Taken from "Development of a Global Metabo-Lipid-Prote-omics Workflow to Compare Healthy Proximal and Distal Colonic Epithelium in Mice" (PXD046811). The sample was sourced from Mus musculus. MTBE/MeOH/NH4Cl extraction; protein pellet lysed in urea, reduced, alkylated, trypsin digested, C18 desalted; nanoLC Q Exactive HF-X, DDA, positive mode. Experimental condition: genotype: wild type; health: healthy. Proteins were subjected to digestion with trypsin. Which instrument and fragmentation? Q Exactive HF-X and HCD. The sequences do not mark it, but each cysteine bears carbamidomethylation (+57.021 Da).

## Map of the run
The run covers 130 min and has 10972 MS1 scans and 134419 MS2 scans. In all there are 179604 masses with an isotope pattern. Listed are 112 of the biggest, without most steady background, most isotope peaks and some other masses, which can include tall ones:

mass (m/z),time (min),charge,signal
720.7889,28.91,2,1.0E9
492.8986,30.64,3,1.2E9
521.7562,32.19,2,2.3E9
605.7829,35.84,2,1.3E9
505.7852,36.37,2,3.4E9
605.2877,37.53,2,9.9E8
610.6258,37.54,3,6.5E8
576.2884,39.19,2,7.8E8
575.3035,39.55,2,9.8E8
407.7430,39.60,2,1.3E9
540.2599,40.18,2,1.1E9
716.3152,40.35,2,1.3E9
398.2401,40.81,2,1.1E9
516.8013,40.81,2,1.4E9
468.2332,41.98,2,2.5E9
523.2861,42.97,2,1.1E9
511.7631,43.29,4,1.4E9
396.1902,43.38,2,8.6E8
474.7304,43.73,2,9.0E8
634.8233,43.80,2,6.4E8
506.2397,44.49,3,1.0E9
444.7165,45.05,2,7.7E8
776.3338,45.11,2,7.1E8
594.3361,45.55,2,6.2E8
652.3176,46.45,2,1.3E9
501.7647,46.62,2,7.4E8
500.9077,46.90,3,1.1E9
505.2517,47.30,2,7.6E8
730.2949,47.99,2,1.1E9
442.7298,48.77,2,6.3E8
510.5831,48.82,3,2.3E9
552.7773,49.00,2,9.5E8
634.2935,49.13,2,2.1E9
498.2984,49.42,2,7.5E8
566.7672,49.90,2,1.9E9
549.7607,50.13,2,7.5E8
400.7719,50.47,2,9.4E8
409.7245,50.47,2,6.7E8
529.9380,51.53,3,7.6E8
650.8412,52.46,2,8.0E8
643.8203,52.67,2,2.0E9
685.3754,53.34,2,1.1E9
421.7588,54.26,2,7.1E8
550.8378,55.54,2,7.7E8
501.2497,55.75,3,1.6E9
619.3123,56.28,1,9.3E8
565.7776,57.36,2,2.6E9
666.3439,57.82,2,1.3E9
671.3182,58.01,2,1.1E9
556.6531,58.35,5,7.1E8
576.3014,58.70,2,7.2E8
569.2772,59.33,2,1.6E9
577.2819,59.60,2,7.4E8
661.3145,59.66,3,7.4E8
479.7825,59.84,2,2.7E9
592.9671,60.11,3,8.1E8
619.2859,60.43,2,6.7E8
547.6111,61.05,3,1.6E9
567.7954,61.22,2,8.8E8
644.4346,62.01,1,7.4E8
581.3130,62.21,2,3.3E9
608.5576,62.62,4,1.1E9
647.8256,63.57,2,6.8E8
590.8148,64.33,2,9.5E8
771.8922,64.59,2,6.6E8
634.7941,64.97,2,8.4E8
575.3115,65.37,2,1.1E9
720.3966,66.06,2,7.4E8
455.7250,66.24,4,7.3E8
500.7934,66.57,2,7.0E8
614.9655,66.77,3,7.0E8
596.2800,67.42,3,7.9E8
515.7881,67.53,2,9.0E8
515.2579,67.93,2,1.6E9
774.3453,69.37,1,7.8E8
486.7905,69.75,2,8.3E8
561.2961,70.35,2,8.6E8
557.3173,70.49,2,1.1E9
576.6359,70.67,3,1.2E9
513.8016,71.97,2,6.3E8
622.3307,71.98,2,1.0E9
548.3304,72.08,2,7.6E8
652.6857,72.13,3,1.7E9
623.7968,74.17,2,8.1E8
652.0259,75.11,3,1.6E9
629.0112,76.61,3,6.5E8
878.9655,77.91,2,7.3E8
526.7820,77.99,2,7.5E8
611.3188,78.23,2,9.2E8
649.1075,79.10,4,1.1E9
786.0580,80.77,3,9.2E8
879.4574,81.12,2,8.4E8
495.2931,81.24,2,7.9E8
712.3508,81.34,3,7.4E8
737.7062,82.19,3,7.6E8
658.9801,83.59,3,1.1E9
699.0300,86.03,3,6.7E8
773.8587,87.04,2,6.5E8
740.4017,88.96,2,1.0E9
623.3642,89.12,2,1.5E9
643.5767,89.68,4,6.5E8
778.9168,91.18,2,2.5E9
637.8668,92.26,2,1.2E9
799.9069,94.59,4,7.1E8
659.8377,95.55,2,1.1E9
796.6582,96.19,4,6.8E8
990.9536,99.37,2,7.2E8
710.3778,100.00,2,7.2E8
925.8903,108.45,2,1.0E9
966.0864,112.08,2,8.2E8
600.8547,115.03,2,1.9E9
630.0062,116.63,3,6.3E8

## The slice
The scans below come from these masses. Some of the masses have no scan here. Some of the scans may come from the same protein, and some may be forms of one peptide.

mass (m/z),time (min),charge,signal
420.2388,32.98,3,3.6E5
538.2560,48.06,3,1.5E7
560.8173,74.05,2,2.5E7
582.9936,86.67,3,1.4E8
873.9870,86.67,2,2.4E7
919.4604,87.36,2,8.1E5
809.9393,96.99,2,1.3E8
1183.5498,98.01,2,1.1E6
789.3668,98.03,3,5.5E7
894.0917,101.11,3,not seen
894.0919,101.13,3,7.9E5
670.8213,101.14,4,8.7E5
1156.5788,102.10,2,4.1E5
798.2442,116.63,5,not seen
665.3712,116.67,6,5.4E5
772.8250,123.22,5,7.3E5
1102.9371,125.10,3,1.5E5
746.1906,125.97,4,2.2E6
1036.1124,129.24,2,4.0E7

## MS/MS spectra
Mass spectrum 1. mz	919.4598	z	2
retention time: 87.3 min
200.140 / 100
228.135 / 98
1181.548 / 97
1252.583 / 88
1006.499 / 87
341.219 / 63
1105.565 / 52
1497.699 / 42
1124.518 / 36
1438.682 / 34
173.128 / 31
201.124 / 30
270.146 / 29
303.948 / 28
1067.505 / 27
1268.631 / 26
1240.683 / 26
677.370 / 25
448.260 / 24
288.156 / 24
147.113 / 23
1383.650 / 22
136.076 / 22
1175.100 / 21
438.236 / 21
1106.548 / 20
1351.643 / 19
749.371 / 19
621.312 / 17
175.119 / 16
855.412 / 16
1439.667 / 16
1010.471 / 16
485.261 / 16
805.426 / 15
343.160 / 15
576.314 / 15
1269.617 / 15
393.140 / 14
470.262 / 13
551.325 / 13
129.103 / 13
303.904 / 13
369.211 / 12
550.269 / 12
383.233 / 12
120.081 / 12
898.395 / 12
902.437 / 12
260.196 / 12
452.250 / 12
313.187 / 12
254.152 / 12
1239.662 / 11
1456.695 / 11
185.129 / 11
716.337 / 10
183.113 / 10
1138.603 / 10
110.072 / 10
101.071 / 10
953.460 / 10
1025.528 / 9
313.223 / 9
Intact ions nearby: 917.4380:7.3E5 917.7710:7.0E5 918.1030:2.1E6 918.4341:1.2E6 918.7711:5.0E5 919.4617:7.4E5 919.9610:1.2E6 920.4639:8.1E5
Marked peaks: 101.071 [imm Q]; 129.103 [y1-H2O]; 136.076 [imm Y]; 147.113 [y1]; 200.140 [a2]; 228.135 [b2]; 260.196 [y2]; 313.223 [a3]; 341.219 [b3]; 343.160 [internal IND]; 393.140 [internal NDY]; 438.236 [b4-NH3]; 448.260 [y4]; 576.314 [y5]; 677.370 [y6]; 805.426 [y7]; 902.437 [b8-NH3]; 1006.499 [y9]; 1105.565 [y10]; 1268.631 [y11]; 1383.650 [y12]; 1497.699 [y13]
Possible identities: {"NLINDYVSNQTQGMIK": 0.99}
Source protein: Serine (or cysteine) peptidase inhibitor, clade A, member 3K (Serpina3k, A0A0R4J0I1)

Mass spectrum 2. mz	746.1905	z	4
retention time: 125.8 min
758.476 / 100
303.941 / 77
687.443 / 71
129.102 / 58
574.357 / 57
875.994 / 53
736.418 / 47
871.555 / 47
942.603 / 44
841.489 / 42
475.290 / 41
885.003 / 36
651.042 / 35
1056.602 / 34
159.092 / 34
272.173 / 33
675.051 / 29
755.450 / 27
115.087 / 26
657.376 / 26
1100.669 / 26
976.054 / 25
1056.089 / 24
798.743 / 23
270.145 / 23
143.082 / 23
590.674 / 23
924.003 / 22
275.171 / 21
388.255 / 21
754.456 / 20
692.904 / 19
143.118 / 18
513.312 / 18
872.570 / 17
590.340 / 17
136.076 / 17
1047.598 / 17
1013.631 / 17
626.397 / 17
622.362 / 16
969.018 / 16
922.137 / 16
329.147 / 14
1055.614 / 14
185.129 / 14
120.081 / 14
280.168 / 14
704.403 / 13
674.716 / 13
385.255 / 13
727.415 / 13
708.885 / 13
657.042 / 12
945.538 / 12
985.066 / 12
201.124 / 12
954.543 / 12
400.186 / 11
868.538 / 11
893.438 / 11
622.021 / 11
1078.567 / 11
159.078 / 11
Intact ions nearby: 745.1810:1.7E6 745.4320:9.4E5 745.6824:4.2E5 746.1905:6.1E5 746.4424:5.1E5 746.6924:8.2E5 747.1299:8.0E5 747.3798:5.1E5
Marked peaks: 115.087 [internal AA-CO]; 120.081 [imm F]; 129.102 [y1-H2O]; 143.082 [internal AA]; 159.078 [internal SA]; 185.129 [b2]; 201.124 [y2-NH3]; 275.171 [y3]; 388.255 [y4]; 475.290 [y5]; 574.357 [y6]; 590.340 [b16+++]; 590.674 [b16+++ M+1]; 657.042 [b18+++]; 657.376 [b18+++ M+1]; 687.443 [y7]; 692.904 [b12++]; 704.403 [b20+++]; 727.415 [b13-H2O++]; 736.418 [b13++]; 758.476 [y8]; 841.489 [b15++]; 871.555 [y9]; 875.994 [b16-H2O++]; 885.003 [b16++]; 942.603 [y10]; 976.054 [b18-H2O++]; 985.066 [b18++]; 1013.631 [y11]; 1047.598 [b20-NH3++]; 1056.089 [b20++]; 1100.669 [y12]
Possible identities: {"LALKNQDKNIVFSPLSISAALALVSLGAK": 0.99}
Source protein: Serine (or cysteine) peptidase inhibitor, clade A, member 3K (Serpina3k, A0A0R4J0I1)
Another precursor seems to contribute: LKPEIKDVTEQLNLVTTWLQLQIPR, 4+, precursor 744.68. Ions: 272.173 [y2]; 385.255 [y3]; 513.312 [y4]; 626.397 [y5]; 754.456 [y6]

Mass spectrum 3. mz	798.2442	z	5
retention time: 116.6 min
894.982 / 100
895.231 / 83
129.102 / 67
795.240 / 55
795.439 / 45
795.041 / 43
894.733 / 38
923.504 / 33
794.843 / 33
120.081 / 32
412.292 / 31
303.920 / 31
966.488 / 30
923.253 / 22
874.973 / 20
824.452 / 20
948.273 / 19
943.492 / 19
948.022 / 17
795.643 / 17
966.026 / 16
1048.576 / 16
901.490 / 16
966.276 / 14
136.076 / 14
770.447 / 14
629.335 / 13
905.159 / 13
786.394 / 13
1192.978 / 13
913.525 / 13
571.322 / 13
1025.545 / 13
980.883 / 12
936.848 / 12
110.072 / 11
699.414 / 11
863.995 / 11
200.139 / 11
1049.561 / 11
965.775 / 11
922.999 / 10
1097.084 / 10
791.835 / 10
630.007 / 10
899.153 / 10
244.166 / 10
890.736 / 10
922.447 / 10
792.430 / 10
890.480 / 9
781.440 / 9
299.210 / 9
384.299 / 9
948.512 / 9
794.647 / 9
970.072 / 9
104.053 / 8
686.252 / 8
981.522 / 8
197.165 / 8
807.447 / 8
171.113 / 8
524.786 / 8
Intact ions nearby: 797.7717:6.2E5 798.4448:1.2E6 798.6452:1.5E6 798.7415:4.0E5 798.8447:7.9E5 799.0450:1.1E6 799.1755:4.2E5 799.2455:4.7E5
Marked peaks: 104.053 [imm M]; 110.072 [imm H]; 120.081 [imm F]; 129.102 [y1-H2O]; 136.076 [imm Y]; 200.139 [b2]; 244.166 [y2]; 299.210 [b3]; 384.299 [a4]; 412.292 [b4]; 524.786 [y9++]; 571.322 [y5]; 629.335 [y17+++]; 699.414 [y6]; 770.447 [y7]; 794.647 [precursor-H2O^5]; 794.843 [precursor-NH3^5]; 795.041 [precursor-NH3^5 M+1]; 795.240 [precursor-NH3^5 M+2]; 795.439 [precursor-NH3^5 M+3]; 807.447 [b14++]; 824.452 [y15++]; 863.995 [b15++]; 874.973 [y16++]; 901.490 [y8]; 905.159 [b24+++]; 913.525 [b16++]; 943.492 [y17++]; 970.072 [b17++]; 1048.576 [y9]
Possible identities: {"KAVLPAVCFNRPFLIVIYHTSAQSILFMAKVNNPK": 0.99}
Source protein: Serine (or cysteine) peptidase inhibitor, clade A, member 3K (Serpina3k, A0A0R4J0I1)

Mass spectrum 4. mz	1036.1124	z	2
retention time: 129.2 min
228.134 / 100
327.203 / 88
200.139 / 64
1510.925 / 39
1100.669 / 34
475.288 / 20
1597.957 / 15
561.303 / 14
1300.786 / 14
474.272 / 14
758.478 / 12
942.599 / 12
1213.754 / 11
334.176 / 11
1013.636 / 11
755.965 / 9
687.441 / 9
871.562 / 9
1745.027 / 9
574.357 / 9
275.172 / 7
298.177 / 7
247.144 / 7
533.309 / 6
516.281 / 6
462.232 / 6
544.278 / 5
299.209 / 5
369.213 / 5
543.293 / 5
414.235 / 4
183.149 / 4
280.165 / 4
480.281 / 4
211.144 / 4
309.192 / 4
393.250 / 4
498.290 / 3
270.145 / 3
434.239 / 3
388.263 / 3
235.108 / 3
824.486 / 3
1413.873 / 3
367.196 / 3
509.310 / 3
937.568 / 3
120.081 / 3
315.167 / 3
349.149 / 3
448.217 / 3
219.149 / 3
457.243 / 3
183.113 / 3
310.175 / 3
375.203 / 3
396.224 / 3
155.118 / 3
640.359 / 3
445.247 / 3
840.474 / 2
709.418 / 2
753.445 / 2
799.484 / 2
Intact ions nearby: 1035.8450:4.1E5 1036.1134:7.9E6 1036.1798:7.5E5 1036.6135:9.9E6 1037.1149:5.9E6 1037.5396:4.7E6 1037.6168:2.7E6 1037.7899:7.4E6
Compared with scan 2, this peptide measures about 910.52 Da lighter. Shared peaks include scan 2's y5, y6, y7, y8, y9, y10, y11 and y12.
Marked peaks: 120.081 [imm F]; 183.149 [internal PL-CO]; 200.139 [a2]; 211.144 [internal PL]; 219.149 [internal VF-CO]; 228.134 [b2]; 235.108 [internal FS]; 247.144 [internal VF]; 275.172 [y3]; 280.165 [internal SPL-H2O]; 298.177 [internal SPL]; 299.209 [a3]; 309.192 [b3-H2O]; 310.175 [b3-NH3]; 327.203 [b3]; 334.176 [internal VFS]; 445.247 [internal FSPL]; 457.243 [b4-NH3]; 474.272 [b4]; 475.288 [y5]; 498.290 [internal PLSIS]; 533.309 [a5]; 543.293 [b5-H2O]; 544.278 [b5-NH3]; 561.303 [b5]; 574.357 [y6]; 687.441 [y7]; 755.965 [y16++]; 758.478 [y8]; 799.484 [y17++]; 871.562 [y9]; 942.599 [y10]; 1013.636 [y11]; 1100.669 [y12]; 1213.754 [y13]; 1300.786 [y14]; 1413.873 [y15]; 1510.925 [y16]; 1597.957 [y17]; 1745.027 [y18]
Possible identities: {"NIVFSPLSISAALALVSLGAK": 0.85, "NIVFSPLSISAALAIVSLGAK": 0.15}
Mass alone cannot separate the I and L versions.
Source protein: Serine (or cysteine) peptidase inhibitor, clade A, member 3K (Serpina3k, A0A0R4J0I1) (or a close relative)

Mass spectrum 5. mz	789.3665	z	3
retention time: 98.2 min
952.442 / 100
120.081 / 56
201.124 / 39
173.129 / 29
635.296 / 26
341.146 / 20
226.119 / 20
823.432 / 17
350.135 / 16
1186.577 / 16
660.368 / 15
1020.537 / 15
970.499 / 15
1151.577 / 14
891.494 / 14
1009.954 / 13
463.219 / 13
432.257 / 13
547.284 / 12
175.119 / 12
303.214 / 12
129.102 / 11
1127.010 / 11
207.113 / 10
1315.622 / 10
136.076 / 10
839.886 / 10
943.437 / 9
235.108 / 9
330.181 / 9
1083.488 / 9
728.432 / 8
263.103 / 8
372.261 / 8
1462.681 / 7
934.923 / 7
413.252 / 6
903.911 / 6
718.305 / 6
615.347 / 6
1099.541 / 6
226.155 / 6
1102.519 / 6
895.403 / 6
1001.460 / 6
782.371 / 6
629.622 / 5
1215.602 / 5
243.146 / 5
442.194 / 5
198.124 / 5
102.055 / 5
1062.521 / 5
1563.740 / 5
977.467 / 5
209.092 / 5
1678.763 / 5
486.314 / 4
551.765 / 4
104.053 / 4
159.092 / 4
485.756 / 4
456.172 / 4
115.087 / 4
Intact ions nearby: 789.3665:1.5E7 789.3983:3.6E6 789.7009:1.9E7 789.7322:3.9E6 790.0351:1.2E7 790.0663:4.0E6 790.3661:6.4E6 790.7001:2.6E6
Marked peaks: 102.055 [imm E]; 120.081 [imm F]; 136.076 [imm Y]; 173.129 [a2]; 175.119 [y1]; 198.124 [internal PQ-CO]; 201.124 [b2]; 207.113 [internal SF-CO]; 226.119 [internal PQ]; 235.108 [internal SF]; 263.103 [internal FD]; 303.214 [y2]; 330.181 [b3-H2O]; 341.146 [internal DPQ]; 350.135 [internal SFD]; 432.257 [y3]; 442.194 [internal PQDT]; 456.172 [internal DPQD]; 463.219 [b4]; 485.756 [y7++]; 547.284 [y4]; 660.368 [y5]; 718.305 [internal PQDTFE]; 782.371 [y12++]; 823.432 [y6]; 839.886 [y13++]; 895.403 [y14-NH3++]; 903.911 [y14++]; 943.437 [y15-H2O++]; 952.442 [y15++]; 970.499 [y7]; 1009.954 [y16++]; 1083.488 [y17++]; 1099.541 [y8]; 1127.010 [y18++]; 1186.577 [y9]; 1315.622 [y10]; 1462.681 [y11]; 1563.740 [y12]; 1678.763 [y13]
Possible identities: {"ISFDPQDTFESEFYLDEKR": 0.99}
Source protein: Serine (or cysteine) peptidase inhibitor, clade A, member 3K (Serpina3k, A0A0R4J0I1) (or a close relative)
Another precursor seems to contribute: NKGITWGEDTLMEYLENPKK, 3+, precursor 789.40. Ions: 243.146 [b2]; 372.261 [y3]; 413.252 [b4]; 615.347 [y5]; 728.432 [y6]; 891.494 [y7]; 1020.537 [y8]; 1102.519 [b10]; 1151.577 [y9]; 1215.602 [b11]

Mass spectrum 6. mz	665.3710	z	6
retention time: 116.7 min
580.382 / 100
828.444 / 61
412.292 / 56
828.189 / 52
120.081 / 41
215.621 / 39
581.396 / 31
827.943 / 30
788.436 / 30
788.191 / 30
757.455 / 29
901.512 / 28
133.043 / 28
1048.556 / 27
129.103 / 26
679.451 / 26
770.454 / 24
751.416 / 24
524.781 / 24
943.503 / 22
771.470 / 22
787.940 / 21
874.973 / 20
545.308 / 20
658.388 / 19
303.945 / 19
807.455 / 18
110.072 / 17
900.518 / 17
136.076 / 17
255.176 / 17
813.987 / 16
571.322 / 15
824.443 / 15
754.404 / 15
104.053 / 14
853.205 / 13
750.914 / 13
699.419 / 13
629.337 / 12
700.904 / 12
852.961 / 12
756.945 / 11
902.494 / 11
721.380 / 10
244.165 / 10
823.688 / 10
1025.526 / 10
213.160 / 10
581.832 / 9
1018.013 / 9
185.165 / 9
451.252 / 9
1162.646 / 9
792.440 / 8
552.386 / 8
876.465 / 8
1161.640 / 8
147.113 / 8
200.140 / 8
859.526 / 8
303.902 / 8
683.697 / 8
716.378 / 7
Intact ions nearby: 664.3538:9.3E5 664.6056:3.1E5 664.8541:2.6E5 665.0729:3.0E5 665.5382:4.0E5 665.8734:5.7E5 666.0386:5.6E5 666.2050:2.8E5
The same neutral mass as scan 3, in a different charge state and at about the same time. The peaks in common include that scan's y6, y7, y9, y9++, y15++, y16++, y17++ and y17+++.
Marked peaks: 104.053 [imm M]; 110.072 [imm H]; 120.081 [imm F]; 129.103 [y1-H2O]; 133.043 [imm C(cam)]; 136.076 [imm Y]; 147.113 [y1]; 185.165 [internal VL-CO]; 200.140 [b2]; 213.160 [internal VL]; 244.165 [y2]; 255.176 [b5++]; 412.292 [b4]; 451.252 [y8++]; 524.781 [y9++]; 552.386 [a6]; 571.322 [y5]; 580.382 [b6]; 629.337 [y17+++]; 679.451 [b7]; 683.697 [y18+++]; 699.419 [y6]; 721.380 [y19+++]; 750.914 [b13++]; 754.404 [y20+++]; 770.454 [y7]; 807.455 [b14++]; 824.443 [y15++]; 874.973 [y16++]; 943.503 [y17++]; 1048.556 [y9]; 1161.640 [y10]; 1162.646 [y10 M+1]
Possible identities: {"KAVLPAVCFNRPFLIVIYHTSAQSILFMAKVNNPK": 0.99}
Source protein: Serine (or cysteine) peptidase inhibitor, clade A, member 3K (Serpina3k, A0A0R4J0I1)
Another precursor seems to contribute: GGKIGLFGGAGVGKTVLIMELINNVAK, 4+, precursor 664.89. Ions: 545.308 [y5]; 658.388 [y6]; 771.470 [y7]; 900.518 [y8]

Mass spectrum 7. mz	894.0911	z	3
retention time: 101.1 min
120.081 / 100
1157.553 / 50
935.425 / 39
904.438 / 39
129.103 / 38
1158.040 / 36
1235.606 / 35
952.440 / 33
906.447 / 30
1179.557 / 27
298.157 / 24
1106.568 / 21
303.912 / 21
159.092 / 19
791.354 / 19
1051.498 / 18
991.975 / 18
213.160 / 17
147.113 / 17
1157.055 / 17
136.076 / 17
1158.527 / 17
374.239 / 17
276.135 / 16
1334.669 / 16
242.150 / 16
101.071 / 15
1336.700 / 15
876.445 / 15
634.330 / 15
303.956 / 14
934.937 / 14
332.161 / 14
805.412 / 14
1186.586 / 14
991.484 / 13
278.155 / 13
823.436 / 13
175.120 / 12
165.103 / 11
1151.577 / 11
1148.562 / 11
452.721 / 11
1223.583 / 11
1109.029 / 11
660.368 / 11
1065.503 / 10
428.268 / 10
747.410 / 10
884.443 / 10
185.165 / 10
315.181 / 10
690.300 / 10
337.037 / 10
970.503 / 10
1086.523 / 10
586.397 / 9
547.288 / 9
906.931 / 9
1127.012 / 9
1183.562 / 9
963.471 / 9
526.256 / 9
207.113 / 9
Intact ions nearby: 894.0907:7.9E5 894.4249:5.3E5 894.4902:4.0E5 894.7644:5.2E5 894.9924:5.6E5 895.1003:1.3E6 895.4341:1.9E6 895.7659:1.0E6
Relative to scan 5, this peptide measures about 314.17 Da heavier. Recurring here: scan 5's y1, y4, y5, y6, y7, y9, y15++ and y18++.
Marked peaks: 101.071 [imm Q]; 120.081 [imm F]; 136.076 [imm Y]; 159.092 [imm W]; 175.120 [y1]; 298.157 [b2-NH3]; 315.181 [b2]; 428.268 [b3]; 547.288 [y4]; 660.368 [y5]; 791.354 [b13++]; 805.412 [y6-H2O]; 823.436 [y6]; 952.440 [y15++]; 970.503 [y7]; 1127.012 [y18++]; 1183.562 [y19++]; 1186.586 [y9]
Possible identities: {"WKISFDPQDTFESEFYLDEKR": 0.99}
Source protein: Serine (or cysteine) peptidase inhibitor, clade A, member 3K (Serpina3k, A0A0R4J0I1) (or a close relative)

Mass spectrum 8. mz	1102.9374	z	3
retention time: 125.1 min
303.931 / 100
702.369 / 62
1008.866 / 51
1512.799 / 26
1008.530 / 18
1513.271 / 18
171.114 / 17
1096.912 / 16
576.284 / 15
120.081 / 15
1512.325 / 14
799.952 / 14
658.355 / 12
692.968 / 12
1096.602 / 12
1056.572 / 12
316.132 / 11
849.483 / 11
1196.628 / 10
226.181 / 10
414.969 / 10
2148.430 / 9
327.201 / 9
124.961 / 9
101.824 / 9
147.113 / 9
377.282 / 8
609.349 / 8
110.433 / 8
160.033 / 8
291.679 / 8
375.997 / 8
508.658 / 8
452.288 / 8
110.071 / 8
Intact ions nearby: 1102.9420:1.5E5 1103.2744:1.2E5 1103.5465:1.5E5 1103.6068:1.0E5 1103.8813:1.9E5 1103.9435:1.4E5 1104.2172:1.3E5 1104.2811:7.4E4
Marked peaks: 110.071 [imm H]; 120.081 [imm F]; 147.113 [y1]; 171.114 [b2]; 452.288 [b5]; 609.349 [y5]; 658.355 [y12-H2O++]; 799.952 [b14++]; 849.483 [b15++]; 1196.628 [y11]; 1512.325 [y26++]
Possible identities: {"AVLPAVCFNRPFLIVIYHTSAQSILFMAK": 0.90}
Source protein: Serine (or cysteine) peptidase inhibitor, clade A, member 3K (Serpina3k, A0A0R4J0I1)

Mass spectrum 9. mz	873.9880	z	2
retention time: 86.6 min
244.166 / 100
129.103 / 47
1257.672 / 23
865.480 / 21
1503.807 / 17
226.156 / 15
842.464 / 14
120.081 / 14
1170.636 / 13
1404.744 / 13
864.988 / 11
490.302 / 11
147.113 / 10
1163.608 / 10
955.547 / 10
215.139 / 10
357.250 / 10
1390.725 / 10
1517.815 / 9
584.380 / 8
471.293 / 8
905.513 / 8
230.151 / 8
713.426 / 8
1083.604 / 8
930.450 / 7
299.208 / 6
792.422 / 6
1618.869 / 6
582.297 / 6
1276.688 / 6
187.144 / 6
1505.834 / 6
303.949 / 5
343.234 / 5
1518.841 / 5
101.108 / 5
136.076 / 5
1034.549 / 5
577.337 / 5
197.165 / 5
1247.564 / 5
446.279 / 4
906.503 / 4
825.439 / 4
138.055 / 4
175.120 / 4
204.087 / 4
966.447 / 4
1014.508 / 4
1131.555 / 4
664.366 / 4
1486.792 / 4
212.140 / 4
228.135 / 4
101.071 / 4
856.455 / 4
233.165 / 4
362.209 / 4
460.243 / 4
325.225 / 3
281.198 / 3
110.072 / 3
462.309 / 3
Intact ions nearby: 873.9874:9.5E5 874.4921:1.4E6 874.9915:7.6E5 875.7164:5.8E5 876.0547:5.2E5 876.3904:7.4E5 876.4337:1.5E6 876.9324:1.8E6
Marked peaks: 101.071 [imm Q]; 101.108 [a1]; 120.081 [imm F]; 129.103 [y1-H2O]; 147.113 [y1]; 187.144 [internal TL-CO]; 212.140 [b2-H2O]; 215.139 [internal TL]; 226.156 [y2-H2O]; 228.135 [internal LN]; 230.151 [b2]; 244.166 [y2]; 325.225 [b3-H2O]; 343.234 [b3]; 357.250 [y3]; 362.209 [internal TLF]; 462.309 [a4]; 471.293 [y4]; 490.302 [b4]; 577.337 [b5]; 582.297 [b10++]; 584.380 [y5]; 664.366 [b6]; 713.426 [y6]; 792.422 [b7]; 825.439 [y7-NH3]; 842.464 [y7]; 864.988 [precursor-H2O++]; 865.480 [precursor-NH3++]; 905.513 [b8]; 955.547 [y8]; 1034.549 [b9]; 1083.604 [y9]; 1163.608 [b10]; 1170.636 [y10]; 1257.672 [y11]; 1276.688 [b11]; 1390.725 [b12]; 1404.744 [y12]; 1486.792 [b13-NH3]; 1503.807 [b13]; 1517.815 [y13]; 1618.869 [y14]
Possible identities: {"KTLFSSQIEELNLPK": 0.99}
Source protein: Serine (or cysteine) peptidase inhibitor, clade A, member 3K (Serpina3k, A0A0R4J0I1)

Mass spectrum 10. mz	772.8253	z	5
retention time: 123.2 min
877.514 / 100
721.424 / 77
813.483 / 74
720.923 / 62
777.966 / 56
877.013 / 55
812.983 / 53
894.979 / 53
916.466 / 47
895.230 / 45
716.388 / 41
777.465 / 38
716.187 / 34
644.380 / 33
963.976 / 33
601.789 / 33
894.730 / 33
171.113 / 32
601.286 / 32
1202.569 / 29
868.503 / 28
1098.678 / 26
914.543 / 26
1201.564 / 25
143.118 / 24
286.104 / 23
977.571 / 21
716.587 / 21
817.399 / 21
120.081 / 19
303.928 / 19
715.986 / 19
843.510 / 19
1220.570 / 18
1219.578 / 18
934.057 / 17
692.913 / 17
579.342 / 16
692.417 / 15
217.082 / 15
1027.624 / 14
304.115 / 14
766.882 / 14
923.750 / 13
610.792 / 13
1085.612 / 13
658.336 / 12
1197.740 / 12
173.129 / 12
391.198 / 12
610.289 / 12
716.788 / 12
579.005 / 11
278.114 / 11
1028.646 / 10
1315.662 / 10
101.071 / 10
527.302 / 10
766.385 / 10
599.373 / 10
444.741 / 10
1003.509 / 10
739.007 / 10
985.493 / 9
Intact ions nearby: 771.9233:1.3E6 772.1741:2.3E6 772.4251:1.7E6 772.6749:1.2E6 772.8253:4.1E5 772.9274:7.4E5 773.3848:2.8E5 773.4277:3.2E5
Marked peaks: -
Possible identities: unknown

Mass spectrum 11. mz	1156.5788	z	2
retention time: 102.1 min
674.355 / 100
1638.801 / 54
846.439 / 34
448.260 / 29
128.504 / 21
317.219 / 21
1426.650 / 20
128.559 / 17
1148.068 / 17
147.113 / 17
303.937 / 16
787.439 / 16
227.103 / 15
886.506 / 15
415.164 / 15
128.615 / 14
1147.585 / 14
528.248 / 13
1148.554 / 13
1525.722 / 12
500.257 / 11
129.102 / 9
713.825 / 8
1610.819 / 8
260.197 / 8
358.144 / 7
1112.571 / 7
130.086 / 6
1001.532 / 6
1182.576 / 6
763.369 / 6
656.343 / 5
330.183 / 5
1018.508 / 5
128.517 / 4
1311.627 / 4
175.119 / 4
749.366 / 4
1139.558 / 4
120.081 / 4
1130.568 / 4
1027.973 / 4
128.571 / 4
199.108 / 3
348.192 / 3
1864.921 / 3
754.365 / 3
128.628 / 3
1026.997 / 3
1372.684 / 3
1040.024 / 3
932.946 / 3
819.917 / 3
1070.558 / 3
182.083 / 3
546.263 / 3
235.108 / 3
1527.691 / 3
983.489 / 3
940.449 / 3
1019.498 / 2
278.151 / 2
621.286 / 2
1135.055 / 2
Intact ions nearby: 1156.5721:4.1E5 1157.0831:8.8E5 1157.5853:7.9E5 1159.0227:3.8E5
Marked peaks: 120.081 [imm F]; 129.102 [y1-H2O]; 130.086 [y1-NH3]; 147.113 [y1]; 199.108 [internal PE-CO]; 227.103 [internal PE]; 235.108 [b2]; 260.197 [y2]; 317.219 [y3]; 330.183 [b3-H2O]; 348.192 [b3]; 358.144 [internal PEM]; 415.164 [internal PEMG]; 448.260 [y4]; 528.248 [internal PEMGI]; 621.286 [b6]; 656.343 [y6-H2O]; 674.355 [y6]; 713.825 [b12++]; 754.365 [b13-H2O++]; 763.369 [b13++]; 787.439 [y7]; 819.917 [b14++]; 846.439 [y14++]; 886.506 [y8]; 932.946 [b16++]; 940.449 [b8]; 1001.532 [y9]; 1026.997 [b18++]; 1112.571 [y10-H2O]; 1130.568 [y10]; 1147.585 [precursor-H2O++]; 1148.068 [precursor-NH3++]; 1182.576 [b10]; 1311.627 [b11]; 1372.684 [y12]; 1426.650 [b12]; 1525.722 [b13]; 1638.801 [b14]; 1864.921 [b16]
Possible identities: {"FSIASDYRLEEDVLPEMGIK": 0.99}
Source protein: Serine (or cysteine) peptidase inhibitor, clade A, member 3K (Serpina3k, A0A0R4J0I1)

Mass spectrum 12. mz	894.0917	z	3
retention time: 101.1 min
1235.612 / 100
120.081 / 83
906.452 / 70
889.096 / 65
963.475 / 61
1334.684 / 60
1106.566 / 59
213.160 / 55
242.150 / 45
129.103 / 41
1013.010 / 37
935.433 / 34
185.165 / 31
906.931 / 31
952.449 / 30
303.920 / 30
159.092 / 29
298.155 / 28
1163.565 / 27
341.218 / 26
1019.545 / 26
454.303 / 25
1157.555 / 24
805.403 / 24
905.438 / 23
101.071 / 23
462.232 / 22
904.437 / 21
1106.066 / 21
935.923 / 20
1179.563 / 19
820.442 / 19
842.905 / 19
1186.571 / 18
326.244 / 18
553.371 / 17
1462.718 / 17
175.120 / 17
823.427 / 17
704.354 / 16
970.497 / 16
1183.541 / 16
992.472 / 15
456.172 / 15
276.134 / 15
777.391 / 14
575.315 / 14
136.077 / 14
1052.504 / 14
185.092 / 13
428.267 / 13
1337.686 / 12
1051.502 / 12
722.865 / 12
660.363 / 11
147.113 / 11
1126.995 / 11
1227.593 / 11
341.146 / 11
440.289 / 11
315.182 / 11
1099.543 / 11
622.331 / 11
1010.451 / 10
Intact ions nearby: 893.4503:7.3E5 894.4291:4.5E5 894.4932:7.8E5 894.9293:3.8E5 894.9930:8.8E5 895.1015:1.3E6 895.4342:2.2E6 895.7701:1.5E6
The same precursor as scan 7 and at about the same time. Shared peaks include scan 7's y1, y5, y6, y7, y9, y15++, y18++ and y19++.
Marked peaks: 101.071 [imm Q]; 120.081 [imm F]; 136.077 [imm Y]; 159.092 [imm W]; 175.120 [y1]; 298.155 [b2-NH3]; 315.182 [b2]; 341.146 [internal DPQ]; 428.267 [b3]; 456.172 [internal DPQD]; 660.363 [y5]; 777.391 [b6]; 823.427 [y6]; 952.449 [y15++]; 970.497 [y7]; 1099.543 [y8]; 1126.995 [y18++]; 1183.541 [y19++]; 1186.571 [y9]
Possible identities: {"WKISFDPQDTFESEFYLDEKR": 0.90}
Source protein: Serine (or cysteine) peptidase inhibitor, clade A, member 3K (Serpina3k, A0A0R4J0I1) (or a close relative)
Another precursor seems to contribute: LVLQVESLTTELSAER, 2+, precursor 894.49. Ions: 213.160 [b2]; 326.244 [b3]; 454.303 [b4]; 462.232 [y4]; 553.371 [b5]; 575.315 [y5]; 704.354 [y6]; 805.403 [y7]; 906.452 [y8]; 1106.566 [y10]; 1235.612 [y11]; 1334.684 [y12]

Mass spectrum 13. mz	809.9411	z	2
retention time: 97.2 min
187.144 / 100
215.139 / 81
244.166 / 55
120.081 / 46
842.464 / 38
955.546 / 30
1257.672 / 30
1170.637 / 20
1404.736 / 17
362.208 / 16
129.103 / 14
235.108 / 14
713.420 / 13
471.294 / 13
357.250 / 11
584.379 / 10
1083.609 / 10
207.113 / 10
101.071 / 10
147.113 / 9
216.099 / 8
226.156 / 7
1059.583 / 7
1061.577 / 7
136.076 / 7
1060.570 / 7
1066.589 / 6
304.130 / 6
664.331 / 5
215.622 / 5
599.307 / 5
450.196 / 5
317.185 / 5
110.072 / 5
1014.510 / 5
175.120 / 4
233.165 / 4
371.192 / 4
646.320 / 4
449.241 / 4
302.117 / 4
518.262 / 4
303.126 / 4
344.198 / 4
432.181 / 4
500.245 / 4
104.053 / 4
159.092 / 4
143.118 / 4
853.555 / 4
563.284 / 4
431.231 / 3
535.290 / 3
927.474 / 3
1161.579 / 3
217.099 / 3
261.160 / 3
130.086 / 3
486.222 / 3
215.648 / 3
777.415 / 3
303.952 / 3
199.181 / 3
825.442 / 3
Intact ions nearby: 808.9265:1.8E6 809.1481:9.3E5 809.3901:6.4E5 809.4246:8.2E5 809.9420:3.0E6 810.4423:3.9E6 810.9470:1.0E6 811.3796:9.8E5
Against scan 9, this peptide measures about 128.09 Da lighter. Recurring here: that scan's y5, y6, y7, y8, y9, y10, y11 and y12. Shifted by that mass: that scan's b3 to 215.139 (b2 here), b4 to 362.208 (b3 here), b5 to 449.241 (b4 here), b7 to 664.331 (b6 here), b8 to 777.415 (b7 here).
Marked peaks: 101.071 [imm Q]; 120.081 [imm F]; 129.103 [y1-H2O]; 130.086 [y1-NH3]; 147.113 [y1]; 187.144 [a2]; 207.113 [internal FS-CO]; 215.139 [b2]; 216.099 [internal SQ]; 217.099 [internal FS-H2O]; 226.156 [y2-H2O]; 233.165 [internal LF-CO]; 235.108 [internal FS]; 244.166 [y2]; 261.160 [internal LF]; 344.198 [b3-H2O]; 357.250 [y3]; 362.208 [b3]; 371.192 [internal QIE]; 431.231 [b4-H2O]; 449.241 [b4]; 471.294 [y4]; 486.222 [internal EELN]; 518.262 [b5-H2O]; 584.379 [y5]; 646.320 [b6-H2O]; 664.331 [b6]; 713.420 [y6]; 777.415 [b7]; 825.442 [y7-NH3]; 842.464 [y7]; 955.546 [y8]; 1066.589 [y9-NH3]; 1083.609 [y9]; 1170.637 [y10]; 1257.672 [y11]; 1404.736 [y12]
Possible identities: {"TLFSSQIEELNLPK": 0.99}
Source protein: Serine (or cysteine) peptidase inhibitor, clade A, member 3K (Serpina3k, A0A0R4J0I1)

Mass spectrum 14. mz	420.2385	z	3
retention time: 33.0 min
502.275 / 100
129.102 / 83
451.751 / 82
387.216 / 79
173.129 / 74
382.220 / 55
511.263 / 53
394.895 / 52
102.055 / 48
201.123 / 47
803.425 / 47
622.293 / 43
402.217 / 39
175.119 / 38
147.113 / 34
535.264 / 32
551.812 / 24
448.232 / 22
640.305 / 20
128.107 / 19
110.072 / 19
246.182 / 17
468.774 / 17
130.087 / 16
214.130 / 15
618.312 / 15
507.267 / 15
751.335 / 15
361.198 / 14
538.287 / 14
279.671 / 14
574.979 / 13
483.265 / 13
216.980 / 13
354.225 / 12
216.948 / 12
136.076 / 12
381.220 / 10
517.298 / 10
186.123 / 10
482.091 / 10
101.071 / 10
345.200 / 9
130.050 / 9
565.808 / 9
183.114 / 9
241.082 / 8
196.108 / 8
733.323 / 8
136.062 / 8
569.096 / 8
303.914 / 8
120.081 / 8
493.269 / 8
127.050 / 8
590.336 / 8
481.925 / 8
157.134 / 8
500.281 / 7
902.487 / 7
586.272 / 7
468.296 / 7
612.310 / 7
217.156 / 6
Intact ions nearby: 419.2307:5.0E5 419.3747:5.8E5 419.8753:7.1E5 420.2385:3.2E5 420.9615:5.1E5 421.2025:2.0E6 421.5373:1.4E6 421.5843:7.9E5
Marked peaks: 102.055 [imm E]; 129.102 [y1-H2O]; 130.087 [y1-NH3]; 147.113 [y1]; 246.182 [y2]; 451.751 [y8++]; 507.267 [b9++]; 565.808 [y10++]; 902.487 [y8]
Possible identities: {"KLDIKNEGDVK": 0.70, "another sequence or form": 0.30}
Source protein: Induced myeloid leukemia cell differentiation protein Mcl-1 homolog (Mcl1, P97287), if the peptide is right
Another precursor seems to contribute: RGPAEESSSWR, 3+, precursor 421.20. Ions: 175.119 [y1]; 214.130 [b2]; 361.198 [y2]; 382.220 [b4]; 448.232 [y3]; 511.263 [b5]; 535.264 [y4]; 622.293 [y5]; 640.305 [b6]; 751.335 [y6]

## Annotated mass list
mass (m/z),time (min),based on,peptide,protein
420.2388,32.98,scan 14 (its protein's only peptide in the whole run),KLDIKNEGDVK (uncertain),"Mcl1, if the peptide is right (rests on one peptide)"
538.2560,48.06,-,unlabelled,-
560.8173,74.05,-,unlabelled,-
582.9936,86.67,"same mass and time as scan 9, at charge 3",KTLFSSQIEELNLPK,Serpina3k
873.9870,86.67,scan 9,KTLFSSQIEELNLPK,Serpina3k
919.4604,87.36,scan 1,NLINDYVSNQTQGMIK,Serpina3k
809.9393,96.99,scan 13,TLFSSQIEELNLPK,Serpina3k
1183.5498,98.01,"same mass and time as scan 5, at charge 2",ISFDPQDTFESEFYLDEKR,Serpina3k (or a close relative)
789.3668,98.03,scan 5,ISFDPQDTFESEFYLDEKR,Serpina3k (or a close relative)
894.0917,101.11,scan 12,WKISFDPQDTFESEFYLDEKR,Serpina3k (or a close relative)
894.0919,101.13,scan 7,WKISFDPQDTFESEFYLDEKR,Serpina3k (or a close relative)
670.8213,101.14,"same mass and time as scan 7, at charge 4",WKISFDPQDTFESEFYLDEKR,Serpina3k (or a close relative)
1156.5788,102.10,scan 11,FSIASDYRLEEDVLPEMGIK,Serpina3k
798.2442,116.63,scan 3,KAVLPAVCFNRPFLIVIYHTSAQSILFMAKVNNPK,Serpina3k
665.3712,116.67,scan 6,KAVLPAVCFNRPFLIVIYHTSAQSILFMAKVNNPK,Serpina3k
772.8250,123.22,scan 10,unlabelled,-
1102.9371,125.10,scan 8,AVLPAVCFNRPFLIVIYHTSAQSILFMAK,Serpina3k
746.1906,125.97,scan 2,LALKNQDKNIVFSPLSISAALALVSLGAK,Serpina3k
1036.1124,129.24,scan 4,NIVFSPLSISAALALVSLGAK,Serpina3k (or a close relative)

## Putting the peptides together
- Scans 1, 2, 3, 4, 5, 6, 7, 8, 9, 11, 12 and 13: 10 peptides of Serine (or cysteine) peptidase inhibitor, clade A, member 3K (Serpina3k, A0A0R4J0I1). These scans cover residues 63-91, 177-192, 216-236, 300-334 and 384-418 of its 418 residues. 3 of the peptides could also come from a close relative.